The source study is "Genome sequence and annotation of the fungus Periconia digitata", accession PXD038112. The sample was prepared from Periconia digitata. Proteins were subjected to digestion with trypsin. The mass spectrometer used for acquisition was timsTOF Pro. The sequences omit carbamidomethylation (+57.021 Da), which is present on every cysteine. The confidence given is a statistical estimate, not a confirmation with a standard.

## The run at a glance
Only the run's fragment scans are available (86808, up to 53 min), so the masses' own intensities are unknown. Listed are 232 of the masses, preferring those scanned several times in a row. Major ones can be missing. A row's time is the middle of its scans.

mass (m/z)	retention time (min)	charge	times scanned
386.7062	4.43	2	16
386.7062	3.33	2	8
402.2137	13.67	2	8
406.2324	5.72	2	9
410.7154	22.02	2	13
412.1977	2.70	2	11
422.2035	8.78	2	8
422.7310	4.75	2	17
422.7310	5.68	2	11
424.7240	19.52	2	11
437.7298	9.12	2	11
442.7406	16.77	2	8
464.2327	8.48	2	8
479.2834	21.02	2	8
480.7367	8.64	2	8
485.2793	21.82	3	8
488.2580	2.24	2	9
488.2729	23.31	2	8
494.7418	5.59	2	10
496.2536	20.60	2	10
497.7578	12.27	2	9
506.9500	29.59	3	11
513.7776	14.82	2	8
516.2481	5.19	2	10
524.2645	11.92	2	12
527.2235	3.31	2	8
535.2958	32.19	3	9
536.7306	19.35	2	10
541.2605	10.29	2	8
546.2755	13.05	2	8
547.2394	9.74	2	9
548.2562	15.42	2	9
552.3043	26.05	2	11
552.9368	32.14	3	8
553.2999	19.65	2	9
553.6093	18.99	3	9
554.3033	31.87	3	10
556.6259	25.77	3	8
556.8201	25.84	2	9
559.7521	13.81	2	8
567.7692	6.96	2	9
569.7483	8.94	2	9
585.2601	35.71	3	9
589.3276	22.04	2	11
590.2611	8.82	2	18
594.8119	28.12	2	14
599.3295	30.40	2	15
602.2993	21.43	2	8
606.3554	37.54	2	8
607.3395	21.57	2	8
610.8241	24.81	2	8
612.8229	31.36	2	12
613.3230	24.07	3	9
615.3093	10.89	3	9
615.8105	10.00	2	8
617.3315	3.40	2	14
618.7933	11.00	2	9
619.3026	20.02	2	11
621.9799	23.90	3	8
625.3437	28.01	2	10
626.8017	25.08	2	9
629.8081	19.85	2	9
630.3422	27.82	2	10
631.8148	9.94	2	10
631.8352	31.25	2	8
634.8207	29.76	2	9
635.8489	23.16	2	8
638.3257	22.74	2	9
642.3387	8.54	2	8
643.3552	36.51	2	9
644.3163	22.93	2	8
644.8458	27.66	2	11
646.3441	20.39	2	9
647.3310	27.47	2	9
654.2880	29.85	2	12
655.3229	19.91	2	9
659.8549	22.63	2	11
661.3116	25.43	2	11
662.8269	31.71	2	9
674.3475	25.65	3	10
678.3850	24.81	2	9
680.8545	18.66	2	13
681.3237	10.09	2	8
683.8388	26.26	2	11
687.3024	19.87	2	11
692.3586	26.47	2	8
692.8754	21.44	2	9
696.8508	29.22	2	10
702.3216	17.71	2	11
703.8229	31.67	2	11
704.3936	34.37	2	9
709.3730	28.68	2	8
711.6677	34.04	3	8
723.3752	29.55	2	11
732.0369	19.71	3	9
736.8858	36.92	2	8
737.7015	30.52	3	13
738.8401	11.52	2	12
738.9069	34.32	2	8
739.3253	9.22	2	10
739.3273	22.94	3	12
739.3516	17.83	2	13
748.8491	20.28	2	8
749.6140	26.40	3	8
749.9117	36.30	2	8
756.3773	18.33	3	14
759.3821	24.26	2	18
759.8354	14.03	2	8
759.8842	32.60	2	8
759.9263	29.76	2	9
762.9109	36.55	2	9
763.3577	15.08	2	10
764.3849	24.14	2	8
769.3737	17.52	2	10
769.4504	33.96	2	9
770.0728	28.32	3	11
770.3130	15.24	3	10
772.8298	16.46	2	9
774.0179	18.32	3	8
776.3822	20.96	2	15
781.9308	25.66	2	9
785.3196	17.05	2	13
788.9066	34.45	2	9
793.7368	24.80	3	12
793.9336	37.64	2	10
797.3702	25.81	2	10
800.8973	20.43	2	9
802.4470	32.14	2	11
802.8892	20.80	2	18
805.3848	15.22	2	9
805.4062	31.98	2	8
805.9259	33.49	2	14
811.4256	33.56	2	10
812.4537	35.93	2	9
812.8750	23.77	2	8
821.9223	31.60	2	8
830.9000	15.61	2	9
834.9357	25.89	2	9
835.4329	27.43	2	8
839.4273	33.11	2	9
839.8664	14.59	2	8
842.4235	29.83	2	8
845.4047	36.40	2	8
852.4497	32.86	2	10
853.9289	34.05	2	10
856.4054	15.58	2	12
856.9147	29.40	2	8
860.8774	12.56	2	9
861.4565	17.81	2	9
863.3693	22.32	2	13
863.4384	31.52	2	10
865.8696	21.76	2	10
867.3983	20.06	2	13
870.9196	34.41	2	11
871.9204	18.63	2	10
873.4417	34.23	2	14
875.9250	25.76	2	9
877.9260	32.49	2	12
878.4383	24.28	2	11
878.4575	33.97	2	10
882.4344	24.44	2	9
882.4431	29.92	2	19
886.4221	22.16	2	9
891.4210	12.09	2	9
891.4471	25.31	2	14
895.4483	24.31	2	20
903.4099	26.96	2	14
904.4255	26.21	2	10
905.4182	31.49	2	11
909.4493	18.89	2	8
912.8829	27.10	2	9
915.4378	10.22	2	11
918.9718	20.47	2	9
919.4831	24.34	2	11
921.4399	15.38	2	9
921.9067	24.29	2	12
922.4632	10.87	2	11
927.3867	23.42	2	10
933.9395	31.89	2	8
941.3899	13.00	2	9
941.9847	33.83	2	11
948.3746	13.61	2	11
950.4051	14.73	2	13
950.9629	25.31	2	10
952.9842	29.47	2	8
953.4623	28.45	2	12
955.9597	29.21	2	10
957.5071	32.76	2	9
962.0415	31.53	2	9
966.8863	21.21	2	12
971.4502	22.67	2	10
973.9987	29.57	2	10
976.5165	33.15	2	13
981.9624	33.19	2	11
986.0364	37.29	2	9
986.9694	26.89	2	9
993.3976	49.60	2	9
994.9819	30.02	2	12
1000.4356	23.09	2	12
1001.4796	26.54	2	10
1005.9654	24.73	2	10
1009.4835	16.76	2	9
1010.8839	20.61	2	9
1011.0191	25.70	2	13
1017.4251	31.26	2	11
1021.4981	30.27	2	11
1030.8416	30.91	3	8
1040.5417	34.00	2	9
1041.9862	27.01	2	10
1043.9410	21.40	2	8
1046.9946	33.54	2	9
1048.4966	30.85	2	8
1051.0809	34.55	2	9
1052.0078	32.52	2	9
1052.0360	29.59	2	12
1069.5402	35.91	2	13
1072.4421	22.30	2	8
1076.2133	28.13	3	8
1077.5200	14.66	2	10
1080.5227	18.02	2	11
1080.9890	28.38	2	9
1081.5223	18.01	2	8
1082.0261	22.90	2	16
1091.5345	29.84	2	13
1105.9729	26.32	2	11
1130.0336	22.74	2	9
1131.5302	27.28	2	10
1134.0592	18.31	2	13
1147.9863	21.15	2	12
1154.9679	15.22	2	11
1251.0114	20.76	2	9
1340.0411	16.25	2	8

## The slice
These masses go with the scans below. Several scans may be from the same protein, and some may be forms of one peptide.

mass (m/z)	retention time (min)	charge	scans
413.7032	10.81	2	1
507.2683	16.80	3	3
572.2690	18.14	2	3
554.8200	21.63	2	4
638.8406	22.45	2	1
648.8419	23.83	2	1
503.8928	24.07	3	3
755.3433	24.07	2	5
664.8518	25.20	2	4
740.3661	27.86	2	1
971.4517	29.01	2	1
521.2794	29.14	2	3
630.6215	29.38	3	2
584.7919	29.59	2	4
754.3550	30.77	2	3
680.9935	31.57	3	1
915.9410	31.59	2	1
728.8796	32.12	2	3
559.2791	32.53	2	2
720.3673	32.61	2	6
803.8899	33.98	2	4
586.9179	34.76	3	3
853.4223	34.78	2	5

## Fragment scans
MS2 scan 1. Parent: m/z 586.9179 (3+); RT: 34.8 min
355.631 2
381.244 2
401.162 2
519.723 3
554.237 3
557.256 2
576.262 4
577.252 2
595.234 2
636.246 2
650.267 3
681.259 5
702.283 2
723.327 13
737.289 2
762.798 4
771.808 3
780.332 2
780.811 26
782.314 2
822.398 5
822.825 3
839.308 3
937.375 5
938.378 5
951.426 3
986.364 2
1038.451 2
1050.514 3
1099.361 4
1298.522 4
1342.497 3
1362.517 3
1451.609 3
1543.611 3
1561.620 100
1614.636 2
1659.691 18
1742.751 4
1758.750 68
Possible sequences: not identified

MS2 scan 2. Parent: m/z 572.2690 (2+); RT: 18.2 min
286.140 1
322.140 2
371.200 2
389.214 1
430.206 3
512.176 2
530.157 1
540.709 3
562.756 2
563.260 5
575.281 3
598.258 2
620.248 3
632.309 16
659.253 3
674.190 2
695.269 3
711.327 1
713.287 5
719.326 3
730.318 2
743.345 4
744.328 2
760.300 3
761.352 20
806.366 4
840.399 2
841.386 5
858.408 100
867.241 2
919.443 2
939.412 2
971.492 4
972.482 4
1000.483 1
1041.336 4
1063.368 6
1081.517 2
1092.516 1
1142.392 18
Possible sequences:
* GDLPEGWQNK (0.99)
Protein: Transketolase (PDIGIT_LOCUS14142, A0A9W4XQW2)
Peak annotations:
y3: 389.214
y5: 632.309
y6: 761.352
y7: 858.408
y8: 971.492
b3: 286.140
y3-H2O: 371.200
y6-H2O: 743.345
y6-NH3: 744.328
y7-H2O: 840.399
y7-NH3: 841.386
precursor-H2O^2: 563.260
PEGWQ internal: 598.258

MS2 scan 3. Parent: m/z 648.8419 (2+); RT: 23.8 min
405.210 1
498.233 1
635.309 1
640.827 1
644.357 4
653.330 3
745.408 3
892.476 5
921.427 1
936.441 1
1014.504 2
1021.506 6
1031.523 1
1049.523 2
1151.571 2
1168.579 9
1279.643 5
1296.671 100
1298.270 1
Possible sequences:
* KFEFTPEGITK (0.99)
Protein: Transketolase (PDIGIT_LOCUS14142, A0A9W4XQW2)
Peak annotations:
y6: 644.357
y7: 745.408
y8: 892.476
y9: 1021.506
y10: 1168.579
b3: 405.210
b5: 653.330
b8: 936.441
b9: 1049.523
b5-H2O: 635.309
precursor: 1296.671

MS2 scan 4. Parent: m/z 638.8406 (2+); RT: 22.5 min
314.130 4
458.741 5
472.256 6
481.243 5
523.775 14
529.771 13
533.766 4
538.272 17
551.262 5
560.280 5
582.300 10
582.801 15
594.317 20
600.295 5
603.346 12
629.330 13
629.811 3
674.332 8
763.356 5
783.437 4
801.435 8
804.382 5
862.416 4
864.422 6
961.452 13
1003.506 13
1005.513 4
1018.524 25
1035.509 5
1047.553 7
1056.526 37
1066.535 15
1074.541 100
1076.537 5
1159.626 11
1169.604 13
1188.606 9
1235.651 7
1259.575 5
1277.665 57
Possible sequences:
* LPTYKPTDSAIA (0.99)
Protein: Transketolase (PDIGIT_LOCUS14142, A0A9W4XQW2)
Peak annotations:
y7: 674.332
y10: 1066.535
y10^2: 533.766
y11^2: 582.300
b5: 603.346
b8^2: 458.741
b9: 1003.506
b10: 1074.541
b11^2: 594.317
b7-H2O: 783.437
b10-H2O: 1056.526
b11-H2O: 1169.604

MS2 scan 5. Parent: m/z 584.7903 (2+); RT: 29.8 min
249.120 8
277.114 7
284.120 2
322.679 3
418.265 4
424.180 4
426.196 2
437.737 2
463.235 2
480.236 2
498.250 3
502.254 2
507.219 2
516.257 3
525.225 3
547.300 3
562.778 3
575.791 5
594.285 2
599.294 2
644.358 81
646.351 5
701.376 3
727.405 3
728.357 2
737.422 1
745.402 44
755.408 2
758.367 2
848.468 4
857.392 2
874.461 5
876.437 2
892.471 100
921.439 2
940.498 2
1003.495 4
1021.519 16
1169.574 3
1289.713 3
Relative to scan 3, the neutral mass is about 128.10 Da lighter. The peaks in common include that scan's y6, y7, y8 and y9. Shifted by that mass: that scan's b3 to 277.114 (b2 here), b5 to 525.225 (b4 here), b9 to 921.439 (b8 here).
Possible sequences:
* FEFTPEGITK (0.99)
Protein: Transketolase (PDIGIT_LOCUS14142, A0A9W4XQW2)
Peak annotations:
y4: 418.265
y5: 547.300
y6: 644.358
y6^2: 322.679
y7: 745.402
y8: 892.471
y9: 1021.519
b2: 277.114
b3: 424.180
b4: 525.225
b8: 921.439
y7-H2O: 727.405
y8-H2O: 874.461
y8-H2O^2: 437.737
y9-H2O: 1003.495
y9-H2O^2: 502.254
b4-H2O: 507.219
a2: 249.120
precursor-H2O^2: 575.791
PEG internal: 284.120
PEGIT internal: 498.250

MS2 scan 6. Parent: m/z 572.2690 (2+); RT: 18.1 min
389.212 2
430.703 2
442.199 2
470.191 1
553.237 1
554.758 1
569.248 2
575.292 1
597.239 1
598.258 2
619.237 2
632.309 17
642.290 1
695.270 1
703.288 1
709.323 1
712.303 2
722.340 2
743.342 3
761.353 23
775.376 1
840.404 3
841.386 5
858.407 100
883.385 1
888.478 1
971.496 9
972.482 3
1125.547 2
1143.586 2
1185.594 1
The same precursor as scan 2 and at about the same time. The peaks in common include scan 2's y3, y5, y6, y7 and y8.
Possible sequences:
* GDLPEGWQNK (0.99)
Protein: Transketolase (PDIGIT_LOCUS14142, A0A9W4XQW2)
Peak annotations:
y3: 389.212
y4: 575.292
y5: 632.309
y6: 761.353
y7: 858.407
y8: 971.496
b6: 569.248
b8: 883.385
y6-H2O: 743.342
y7-H2O: 840.404
y7-NH3: 841.386
PEGWQ internal: 598.258
PEGWQN internal: 712.303

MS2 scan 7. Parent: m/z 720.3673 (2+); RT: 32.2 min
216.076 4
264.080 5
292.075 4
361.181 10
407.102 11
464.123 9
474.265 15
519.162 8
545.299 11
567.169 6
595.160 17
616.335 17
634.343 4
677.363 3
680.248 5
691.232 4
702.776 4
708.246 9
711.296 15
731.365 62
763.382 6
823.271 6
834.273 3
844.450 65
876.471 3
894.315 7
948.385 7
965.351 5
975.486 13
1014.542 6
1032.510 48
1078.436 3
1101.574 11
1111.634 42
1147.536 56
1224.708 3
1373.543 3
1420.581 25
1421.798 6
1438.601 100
Possible sequences:
* [-17.0265]-QNLPQLEGSTLEK (0.90)
Protein: Transketolase (PDIGIT_LOCUS14142, A0A9W4XQW2)
Peak annotations:
y6: 634.343
y7: 763.382
y8: 876.471
y10: 1101.574
b6: 677.363
y6-H2O: 616.335
Probably co-isolated: CMDGMIDAALEGR (2+, m/z 719.81): y3 361.181, y4 474.265, y7 731.365, y8 844.450, b8 894.315, b9 965.351, y10 1032.510, b10 1078.436, y11 1147.536

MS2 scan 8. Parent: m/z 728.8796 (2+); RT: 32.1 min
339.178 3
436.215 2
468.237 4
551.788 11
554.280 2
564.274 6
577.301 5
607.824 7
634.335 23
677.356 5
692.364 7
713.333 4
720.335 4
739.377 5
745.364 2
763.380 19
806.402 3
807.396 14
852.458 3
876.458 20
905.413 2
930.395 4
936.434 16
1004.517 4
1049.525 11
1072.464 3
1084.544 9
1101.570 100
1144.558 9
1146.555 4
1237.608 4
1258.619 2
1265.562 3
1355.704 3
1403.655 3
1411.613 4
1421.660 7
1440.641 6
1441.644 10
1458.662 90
Relative to scan 7, the neutral mass is about 17.02 Da heavier. Shared peaks include scan 7's y6, y7, y8 and y10.
Possible sequences:
* QNLPQLEGSTLEK (0.99)
Protein: Transketolase (PDIGIT_LOCUS14142, A0A9W4XQW2)
Peak annotations:
y6: 634.335
y7: 763.380
y8: 876.458
y9: 1004.517
y10: 1101.570
y11^2: 607.824
y7-H2O: 745.364
y10-NH3: 1084.544
b4-NH3: 436.215
b5-NH3: 564.274
b6-NH3: 677.356
b7-NH3: 806.402
Probably co-isolated: WQYEIQGMIYK (2+, m/z 729.85): y6 739.377, y7 852.458, b7 905.413, y9 1144.558

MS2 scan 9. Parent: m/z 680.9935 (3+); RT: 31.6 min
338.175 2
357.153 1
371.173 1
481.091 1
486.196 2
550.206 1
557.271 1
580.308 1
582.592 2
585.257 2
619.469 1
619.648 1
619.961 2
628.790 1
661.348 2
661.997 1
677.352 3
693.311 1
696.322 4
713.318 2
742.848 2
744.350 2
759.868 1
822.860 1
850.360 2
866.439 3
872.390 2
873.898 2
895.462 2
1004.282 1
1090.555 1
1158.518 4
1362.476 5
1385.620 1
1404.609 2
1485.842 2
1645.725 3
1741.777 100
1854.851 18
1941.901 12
Possible sequences:
* VSLPCVEVFDAQDKDYR (0.99)
Protein: Transketolase (PDIGIT_LOCUS14142, A0A9W4XQW2)
Peak annotations:
y2: 338.175
y5: 696.322
y10^2: 628.790
y11: 1385.620
y11^2: 693.311
y12^2: 742.848
y13^2: 822.860
y14: 1741.777
y15: 1854.851
y16: 1941.901
b5: 557.271
b8-H2O: 866.439
PCV internal: 357.153
LPC internal: 371.173
PCVE internal: 486.196

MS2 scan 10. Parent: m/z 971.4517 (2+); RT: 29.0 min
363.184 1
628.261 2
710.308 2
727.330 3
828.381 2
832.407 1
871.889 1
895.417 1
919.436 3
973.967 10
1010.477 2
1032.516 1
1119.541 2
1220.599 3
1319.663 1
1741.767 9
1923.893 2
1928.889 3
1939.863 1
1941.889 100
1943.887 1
Possible sequences:
* SLPCVEVFDAQDKDYR (0.60)
Protein: Transketolase (PDIGIT_LOCUS14142, A0A9W4XQW2), if the peptide is right
Peak annotations:
y7: 895.417
y14: 1741.767
y15-NH3^2: 919.436
precursor: 1941.889

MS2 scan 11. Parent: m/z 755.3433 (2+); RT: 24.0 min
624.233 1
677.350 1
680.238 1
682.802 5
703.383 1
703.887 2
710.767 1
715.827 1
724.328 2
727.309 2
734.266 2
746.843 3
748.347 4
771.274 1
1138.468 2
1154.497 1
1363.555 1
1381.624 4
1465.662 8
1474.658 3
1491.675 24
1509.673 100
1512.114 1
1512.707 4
Possible sequences:
* QNLPQLEGSTLEK + an iron(III) ion in place of three protons (+52.911 Da) (site open) (0.40)
Protein: Transketolase (PDIGIT_LOCUS14142, A0A9W4XQW2), if the peptide is right
Peak annotations:
y10: 1154.497
y12: 1381.624
b12: 1363.555
y12-NH3^2: 682.802
b6-NH3: 677.350
precursor-NH3^2: 746.843
precursor: 1509.673

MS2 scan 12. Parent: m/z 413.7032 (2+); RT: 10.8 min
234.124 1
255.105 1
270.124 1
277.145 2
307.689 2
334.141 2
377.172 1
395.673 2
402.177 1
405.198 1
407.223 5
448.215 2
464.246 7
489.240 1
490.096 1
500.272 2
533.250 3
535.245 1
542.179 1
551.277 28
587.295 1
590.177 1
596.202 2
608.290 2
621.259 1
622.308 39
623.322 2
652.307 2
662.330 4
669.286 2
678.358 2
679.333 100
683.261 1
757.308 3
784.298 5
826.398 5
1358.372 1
Possible sequences:
* FGASGPYK (0.99)
Protein: Transketolase (PDIGIT_LOCUS14142, A0A9W4XQW2)
Peak annotations:
y3: 407.223
y4: 464.246
y5: 551.277
y6: 622.308
y7: 679.333
b5-H2O: 402.177
precursor: 826.398

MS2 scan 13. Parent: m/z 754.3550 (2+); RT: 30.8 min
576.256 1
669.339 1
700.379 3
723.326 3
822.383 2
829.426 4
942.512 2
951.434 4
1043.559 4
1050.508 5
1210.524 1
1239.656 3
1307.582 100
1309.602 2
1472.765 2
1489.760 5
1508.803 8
Possible sequences:
* SLPCVEVFDAQDK (0.99)
Protein: Transketolase (PDIGIT_LOCUS14142, A0A9W4XQW2)
Peak annotations:
y5: 576.256
y6: 723.326
y7: 822.383
y8: 951.434
y9: 1050.508
y10: 1210.524
y11: 1307.582

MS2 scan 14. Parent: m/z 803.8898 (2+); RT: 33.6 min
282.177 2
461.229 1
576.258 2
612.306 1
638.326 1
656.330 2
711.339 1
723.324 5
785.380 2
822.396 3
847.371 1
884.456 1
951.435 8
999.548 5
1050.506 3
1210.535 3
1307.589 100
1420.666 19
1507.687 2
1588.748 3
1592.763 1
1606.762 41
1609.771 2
Relative to scan 13, the neutral mass is about 99.07 Da heavier. The peaks in common include that scan's y5, y6, y7, y8, y9, y10 and y11.
Possible sequences:
* VSLPCVEVFDAQDK (0.99)
Protein: Transketolase (PDIGIT_LOCUS14142, A0A9W4XQW2)
Peak annotations:
y4: 461.229
y5: 576.258
y6: 723.324
y7: 822.396
y8: 951.435
y9: 1050.506
y10: 1210.535
y11: 1307.589
y12: 1420.666
y13: 1507.687
b6: 656.330
b7: 785.380
b8: 884.456
b3-H2O: 282.177
b6-H2O: 638.326
precursor: 1606.762

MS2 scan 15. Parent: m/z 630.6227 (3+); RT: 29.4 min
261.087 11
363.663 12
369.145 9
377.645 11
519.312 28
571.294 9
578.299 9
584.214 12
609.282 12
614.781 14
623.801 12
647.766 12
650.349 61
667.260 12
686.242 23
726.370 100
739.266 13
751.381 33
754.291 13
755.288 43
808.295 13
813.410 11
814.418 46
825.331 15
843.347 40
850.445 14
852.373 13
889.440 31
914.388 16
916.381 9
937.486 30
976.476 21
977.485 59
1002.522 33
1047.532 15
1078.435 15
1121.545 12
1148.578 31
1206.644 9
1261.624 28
Possible sequences:
* PADGNETSAAYYMALTSK (0.90)
Protein: Transketolase (PDIGIT_LOCUS14142, A0A9W4XQW2)
Peak annotations:
y5: 519.312
y6: 650.349
y7: 813.410
y8: 976.476
y9: 1047.532
b9: 843.347
b10: 914.388
y16-H2O^2: 852.373
b7-H2O: 667.260
b8-H2O: 754.291
b8-NH3: 755.288
b9-H2O: 825.331

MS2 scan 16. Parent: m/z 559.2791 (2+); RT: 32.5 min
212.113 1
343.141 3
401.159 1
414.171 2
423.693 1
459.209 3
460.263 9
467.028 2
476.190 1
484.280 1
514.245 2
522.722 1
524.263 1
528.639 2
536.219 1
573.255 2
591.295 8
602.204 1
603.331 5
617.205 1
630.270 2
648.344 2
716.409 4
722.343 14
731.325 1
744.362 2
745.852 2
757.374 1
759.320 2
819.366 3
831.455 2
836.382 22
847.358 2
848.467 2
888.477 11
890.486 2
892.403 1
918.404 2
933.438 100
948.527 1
Possible sequences:
* ALPNMMVWR (0.99)
Protein: Transketolase (PDIGIT_LOCUS14142, A0A9W4XQW2)
Peak annotations:
y3: 460.263
y5: 722.343
y6: 836.382
y7: 933.438
b7: 757.374
y6-NH3: 819.366
PNM internal: 343.141

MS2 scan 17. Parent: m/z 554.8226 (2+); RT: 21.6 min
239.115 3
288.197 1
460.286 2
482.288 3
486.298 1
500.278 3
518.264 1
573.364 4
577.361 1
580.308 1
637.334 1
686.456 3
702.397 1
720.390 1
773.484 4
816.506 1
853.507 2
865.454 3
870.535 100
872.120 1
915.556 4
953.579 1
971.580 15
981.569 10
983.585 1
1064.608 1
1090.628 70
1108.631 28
Possible sequences:
* HTPSILALTR (0.99)
Protein: Transketolase (PDIGIT_LOCUS14142, A0A9W4XQW2)
Peak annotations:
y4: 460.286
y5: 573.364
y6: 686.456
y7: 773.484
y8: 870.535
y9: 971.580
y9^2: 486.298
b2: 239.115
b7: 720.390
y8-NH3: 853.507
y9-H2O: 953.579
b5-H2O: 518.264
b7-H2O: 702.397

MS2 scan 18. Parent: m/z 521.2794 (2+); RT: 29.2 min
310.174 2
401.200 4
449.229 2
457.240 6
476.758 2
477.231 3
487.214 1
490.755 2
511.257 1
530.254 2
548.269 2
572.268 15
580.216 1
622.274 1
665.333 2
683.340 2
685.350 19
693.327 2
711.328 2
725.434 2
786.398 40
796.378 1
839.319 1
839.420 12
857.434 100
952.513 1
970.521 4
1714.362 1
Possible sequences:
* ALATIDFYK (0.99)
Protein: Transketolase (PDIGIT_LOCUS14142, A0A9W4XQW2)
Peak annotations:
y2: 310.174
y3: 457.240
y4: 572.268
y5: 685.350
y6: 786.398
y7: 857.434
y8: 970.521
y7-H2O: 839.420
y8-H2O: 952.513
y8-H2O^2: 476.758
ATID internal: 401.200
TIDF internal: 477.231

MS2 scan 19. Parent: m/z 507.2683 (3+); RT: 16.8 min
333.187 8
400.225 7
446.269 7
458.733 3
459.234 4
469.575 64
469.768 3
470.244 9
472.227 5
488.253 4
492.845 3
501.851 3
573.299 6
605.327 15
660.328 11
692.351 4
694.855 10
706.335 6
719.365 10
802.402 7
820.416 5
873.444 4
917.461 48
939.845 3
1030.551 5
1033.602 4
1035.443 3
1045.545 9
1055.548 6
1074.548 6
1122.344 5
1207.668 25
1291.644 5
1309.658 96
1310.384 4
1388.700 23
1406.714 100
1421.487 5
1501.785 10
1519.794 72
Compared with scan 4, this peptide measures about 243.12 Da heavier. The peaks in common include that scan's b8^2 and b10. Shifted by that mass: scan 4's y7 to 917.461 (y9 here), y10 to 1309.658 (y12 here).
Possible sequences:
* LPTYKPTDSAIASR (0.99)
Protein: Transketolase (PDIGIT_LOCUS14142, A0A9W4XQW2)
Peak annotations:
y3: 333.187
y4: 446.269
y7: 719.365
y8: 820.416
y9: 917.461
y9^2: 459.234
y10: 1045.545
y12: 1309.658
y13: 1406.714
y13^3: 469.575
b8^2: 458.733
b10: 1074.548
y8-H2O: 802.402
y12-H2O: 1291.644
y13-H2O: 1388.700
y13-H2O^2: 694.855
precursor: 1519.794

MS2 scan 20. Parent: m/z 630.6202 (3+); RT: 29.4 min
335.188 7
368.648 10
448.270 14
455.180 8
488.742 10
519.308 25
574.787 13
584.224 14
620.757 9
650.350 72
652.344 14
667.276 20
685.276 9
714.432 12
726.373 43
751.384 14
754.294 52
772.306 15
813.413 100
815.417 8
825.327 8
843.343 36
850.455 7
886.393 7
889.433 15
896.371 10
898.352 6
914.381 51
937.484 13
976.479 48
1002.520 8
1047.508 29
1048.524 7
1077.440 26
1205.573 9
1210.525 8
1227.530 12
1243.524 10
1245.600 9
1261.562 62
The same precursor as scan 15 and at about the same time. Recurring here: scan 15's b9, b10, y5, y6, y7, y8 and y9.
Possible sequences:
* PADGNETSAAYYMALTSK (0.99)
Protein: Transketolase (PDIGIT_LOCUS14142, A0A9W4XQW2)
Peak annotations:
y3: 335.188
y4: 448.270
y5: 519.308
y6: 650.350
y7: 813.413
y8: 976.479
y8^2: 488.742
y9: 1047.508
y11: 1205.573
b5: 455.180
b6: 584.224
b7: 685.276
b8: 772.306
b9: 843.343
b10: 914.381
b11: 1077.440
b7-H2O: 667.276
b8-H2O: 754.294
b9-H2O: 825.327
b10-H2O: 896.371

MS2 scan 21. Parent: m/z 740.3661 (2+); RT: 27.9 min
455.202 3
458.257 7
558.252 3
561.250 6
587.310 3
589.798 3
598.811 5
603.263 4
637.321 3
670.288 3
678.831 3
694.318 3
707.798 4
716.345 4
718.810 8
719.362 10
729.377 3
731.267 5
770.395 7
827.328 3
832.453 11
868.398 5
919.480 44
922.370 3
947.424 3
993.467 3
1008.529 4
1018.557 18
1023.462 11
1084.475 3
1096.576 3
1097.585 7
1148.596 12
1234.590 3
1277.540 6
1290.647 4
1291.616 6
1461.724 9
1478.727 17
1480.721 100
Possible sequences:
* STGSEVSLCLEAVK (0.85)
Protein: Transketolase (PDIGIT_LOCUS14142, A0A9W4XQW2)
Peak annotations:
y6: 719.362
y7: 832.453
y8: 919.480
y9: 1018.557
b6: 561.250
y12-H2O^2: 637.321

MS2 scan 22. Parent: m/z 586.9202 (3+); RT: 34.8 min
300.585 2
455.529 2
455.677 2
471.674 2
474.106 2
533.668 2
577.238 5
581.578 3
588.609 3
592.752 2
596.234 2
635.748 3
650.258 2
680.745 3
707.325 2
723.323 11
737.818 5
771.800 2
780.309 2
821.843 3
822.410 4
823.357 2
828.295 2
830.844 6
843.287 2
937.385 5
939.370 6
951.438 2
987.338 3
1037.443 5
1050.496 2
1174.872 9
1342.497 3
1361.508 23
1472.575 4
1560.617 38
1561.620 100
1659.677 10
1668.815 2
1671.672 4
Possible sequences: unidentified

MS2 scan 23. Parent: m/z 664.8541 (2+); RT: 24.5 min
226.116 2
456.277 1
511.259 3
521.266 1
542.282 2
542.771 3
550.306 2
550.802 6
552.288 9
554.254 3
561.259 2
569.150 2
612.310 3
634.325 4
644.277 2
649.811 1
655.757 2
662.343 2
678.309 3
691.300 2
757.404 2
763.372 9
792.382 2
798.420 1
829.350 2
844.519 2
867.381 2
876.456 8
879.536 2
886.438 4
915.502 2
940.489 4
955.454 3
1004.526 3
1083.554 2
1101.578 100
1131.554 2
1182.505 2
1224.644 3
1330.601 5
Compared with scan 8, this peptide measures about 128.05 Da lighter. The peaks in common include scan 8's y7, y8, y9 and y10.
Possible sequences:
* NLPQLEGSTLEK (0.65)
Protein: Transketolase (PDIGIT_LOCUS14142, A0A9W4XQW2), if the peptide is right
Peak annotations:
y7: 763.372
y8: 876.456
y9: 1004.526
y10: 1101.578
b9: 940.489
y10-H2O: 1083.554
y10-H2O^2: 542.282
y10-NH3^2: 542.771

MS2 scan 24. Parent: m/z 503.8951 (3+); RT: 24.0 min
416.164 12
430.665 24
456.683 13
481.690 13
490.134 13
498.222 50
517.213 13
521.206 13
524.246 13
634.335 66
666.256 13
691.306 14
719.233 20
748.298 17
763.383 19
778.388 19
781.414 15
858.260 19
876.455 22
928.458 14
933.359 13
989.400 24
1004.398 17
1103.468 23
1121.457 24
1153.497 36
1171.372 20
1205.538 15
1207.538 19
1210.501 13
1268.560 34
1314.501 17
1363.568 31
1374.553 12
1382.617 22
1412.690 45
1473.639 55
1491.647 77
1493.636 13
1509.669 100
Possible sequences: unknown

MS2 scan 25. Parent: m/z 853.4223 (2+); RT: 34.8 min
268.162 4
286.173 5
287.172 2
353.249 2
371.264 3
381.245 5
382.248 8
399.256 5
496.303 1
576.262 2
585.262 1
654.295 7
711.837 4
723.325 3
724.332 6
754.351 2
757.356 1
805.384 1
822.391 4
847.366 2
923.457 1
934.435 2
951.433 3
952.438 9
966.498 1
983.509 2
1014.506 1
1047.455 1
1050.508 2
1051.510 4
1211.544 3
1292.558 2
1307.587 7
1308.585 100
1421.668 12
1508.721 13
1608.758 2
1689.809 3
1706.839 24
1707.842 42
Against scan 14, this peptide measures about 99.06 Da heavier. The peaks in common include scan 14's y5, y6, y7, y8, y9 and y11. Moved by the same mass: scan 14's b8 to 983.509 (b9 here).
Possible sequences:
* VVSLPCVEVFDAQDK (0.99)
Protein: Transketolase (PDIGIT_LOCUS14142, A0A9W4XQW2)
Peak annotations:
y5: 576.262
y6: 723.325
y7: 822.391
y8: 951.433
y9: 1050.508
y11: 1307.587
y11^2: 654.295
y13^2: 754.351
b3: 286.173
b4: 399.256
b5: 496.303
b9: 983.509
b3-H2O: 268.162
b4-H2O: 381.245
a4: 371.264

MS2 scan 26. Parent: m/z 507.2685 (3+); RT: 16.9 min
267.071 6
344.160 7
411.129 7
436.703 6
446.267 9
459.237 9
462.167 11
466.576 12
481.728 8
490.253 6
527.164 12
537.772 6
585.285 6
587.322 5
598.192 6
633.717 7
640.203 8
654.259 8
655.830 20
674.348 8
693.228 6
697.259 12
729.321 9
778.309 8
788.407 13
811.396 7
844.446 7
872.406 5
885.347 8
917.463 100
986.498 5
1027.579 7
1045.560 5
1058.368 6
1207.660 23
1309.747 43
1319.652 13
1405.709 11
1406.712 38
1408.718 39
Same precursor as scan 19 and at about the same time. Recurring here: scan 19's y4, y9, y9^2, y10 and y13.
Possible sequences:
* LPTYKPTDSAIASR (0.90)
Protein: Transketolase (PDIGIT_LOCUS14142, A0A9W4XQW2)
Peak annotations:
y4: 446.267
y9: 917.463
y9^2: 459.237
y10: 1045.560
y13: 1406.712
b10^2: 537.772
y6-NH3: 587.322
PTDSAI internal: 585.285

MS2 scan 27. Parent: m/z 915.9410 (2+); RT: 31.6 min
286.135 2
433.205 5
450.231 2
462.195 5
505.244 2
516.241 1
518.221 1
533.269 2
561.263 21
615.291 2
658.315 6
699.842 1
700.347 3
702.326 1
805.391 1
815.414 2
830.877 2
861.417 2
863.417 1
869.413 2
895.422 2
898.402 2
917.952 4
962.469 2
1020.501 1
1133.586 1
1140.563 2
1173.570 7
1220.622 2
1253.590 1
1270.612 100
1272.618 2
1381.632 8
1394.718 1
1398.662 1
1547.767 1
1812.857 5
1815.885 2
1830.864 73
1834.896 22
Possible sequences:
* AVDFQPPNTGIGEWSGR (0.99)
Protein: Transketolase (PDIGIT_LOCUS14142, A0A9W4XQW2)
Peak annotations:
y4: 505.244
y8: 861.417
y9: 962.469
y11: 1173.570
y12: 1270.612
y13: 1398.662
y13^2: 699.842
y15^2: 830.877
b3: 286.135
b4: 433.205
b5: 561.263
b6: 658.315
b8: 869.413
b11: 1140.563
y12-NH3: 1253.590
y13-NH3: 1381.632
a5: 533.269
precursor: 1830.864

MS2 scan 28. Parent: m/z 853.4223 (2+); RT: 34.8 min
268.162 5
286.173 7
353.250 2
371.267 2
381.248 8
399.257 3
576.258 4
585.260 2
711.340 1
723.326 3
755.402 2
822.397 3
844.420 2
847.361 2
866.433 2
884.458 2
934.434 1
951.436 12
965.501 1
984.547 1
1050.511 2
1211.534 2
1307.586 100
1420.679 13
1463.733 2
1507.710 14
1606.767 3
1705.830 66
Same precursor as scan 25 and at about the same time. The peaks in common include scan 25's b3, b4, y5, y6, y7, y8, y9 and y11.
Possible sequences:
* VVSLPCVEVFDAQDK (0.99)
Protein: Transketolase (PDIGIT_LOCUS14142, A0A9W4XQW2)
Peak annotations:
y5: 576.258
y6: 723.326
y7: 822.397
y8: 951.436
y9: 1050.511
y11: 1307.586
y12: 1420.679
y13: 1507.710
y14: 1606.767
b3: 286.173
b4: 399.257
b7: 755.402
b8: 884.458
b3-H2O: 268.162
b4-H2O: 381.248
b8-H2O: 866.433
b9-H2O: 965.501
precursor-H2O^2: 844.420
precursor: 1705.830

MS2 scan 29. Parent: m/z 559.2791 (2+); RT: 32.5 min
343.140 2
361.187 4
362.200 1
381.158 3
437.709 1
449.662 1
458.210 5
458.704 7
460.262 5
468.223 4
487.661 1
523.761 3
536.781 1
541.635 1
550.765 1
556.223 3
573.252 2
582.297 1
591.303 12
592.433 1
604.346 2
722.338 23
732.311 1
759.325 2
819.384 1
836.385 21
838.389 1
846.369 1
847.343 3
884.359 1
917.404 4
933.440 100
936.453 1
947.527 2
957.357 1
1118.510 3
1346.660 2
The same precursor as scan 16 and at about the same time. Shared peaks include scan 16's y3, y5, y6 and y7.
Possible sequences:
* ALPNMMVWR (0.99)
Protein: Transketolase (PDIGIT_LOCUS14142, A0A9W4XQW2)
Peak annotations:
y3: 460.262
y4: 591.303
y5: 722.338
y6: 836.385
y7: 933.440
y8^2: 523.761
y7-NH3^2: 458.704
precursor-NH3^2: 550.765
PNM internal: 343.140
PNMMVW internal: 759.325

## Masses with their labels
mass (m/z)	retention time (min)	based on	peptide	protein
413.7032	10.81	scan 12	FGASGPYK	Transketolase (A0A9W4XQW2)
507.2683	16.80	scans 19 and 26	LPTYKPTDSAIASR	Transketolase (A0A9W4XQW2)
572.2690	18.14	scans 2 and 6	GDLPEGWQNK	Transketolase (A0A9W4XQW2)
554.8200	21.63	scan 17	HTPSILALTR	Transketolase (A0A9W4XQW2)
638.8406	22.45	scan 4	LPTYKPTDSAIA	Transketolase (A0A9W4XQW2)
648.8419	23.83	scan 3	KFEFTPEGITK	Transketolase (A0A9W4XQW2)
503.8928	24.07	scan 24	no label	-
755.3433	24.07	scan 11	QNLPQLEGSTLEK and an iron(III) ion in place of three protons (+52.911 Da), position not fixed by the fragments (only a guess)	Transketolase (A0A9W4XQW2), if the peptide is right
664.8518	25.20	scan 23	NLPQLEGSTLEK (uncertain)	Transketolase (A0A9W4XQW2), if the peptide is right
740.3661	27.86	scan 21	STGSEVSLCLEAVK	Transketolase (A0A9W4XQW2)
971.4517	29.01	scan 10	SLPCVEVFDAQDKDYR (uncertain)	Transketolase (A0A9W4XQW2), if the peptide is right
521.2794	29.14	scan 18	ALATIDFYK	Transketolase (A0A9W4XQW2)
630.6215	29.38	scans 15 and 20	PADGNETSAAYYMALTSK	Transketolase (A0A9W4XQW2)
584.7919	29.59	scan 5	FEFTPEGITK	Transketolase (A0A9W4XQW2)
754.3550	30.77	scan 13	SLPCVEVFDAQDK	Transketolase (A0A9W4XQW2)
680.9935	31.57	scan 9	VSLPCVEVFDAQDKDYR	Transketolase (A0A9W4XQW2)
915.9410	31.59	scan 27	AVDFQPPNTGIGEWSGR	Transketolase (A0A9W4XQW2)
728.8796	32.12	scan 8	QNLPQLEGSTLEK	Transketolase (A0A9W4XQW2)
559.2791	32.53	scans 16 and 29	ALPNMMVWR	Transketolase (A0A9W4XQW2)
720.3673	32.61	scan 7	[-17.0265]-QNLPQLEGSTLEK	Transketolase (A0A9W4XQW2)
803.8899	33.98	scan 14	VSLPCVEVFDAQDK	Transketolase (A0A9W4XQW2)
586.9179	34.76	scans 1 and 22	no label	-
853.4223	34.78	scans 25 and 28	VVSLPCVEVFDAQDK	Transketolase (A0A9W4XQW2)

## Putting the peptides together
- Scans 2, 3, 4, 5, 6, 7, 8, 9, 12, 13, 14, 15, 16, 17, 18, 19, 20, 21, 25, 26, 27, 28 and 29: 17 peptides of Transketolase (PDIGIT_LOCUS14142, A0A9W4XQW2). These scans cover residues 336-359, 394-410, 491-540, 560-573, 584-601, 635-642, 647-657 and 659-667 of its 684 residues. Scans 10, 11 and 23 may belong here too.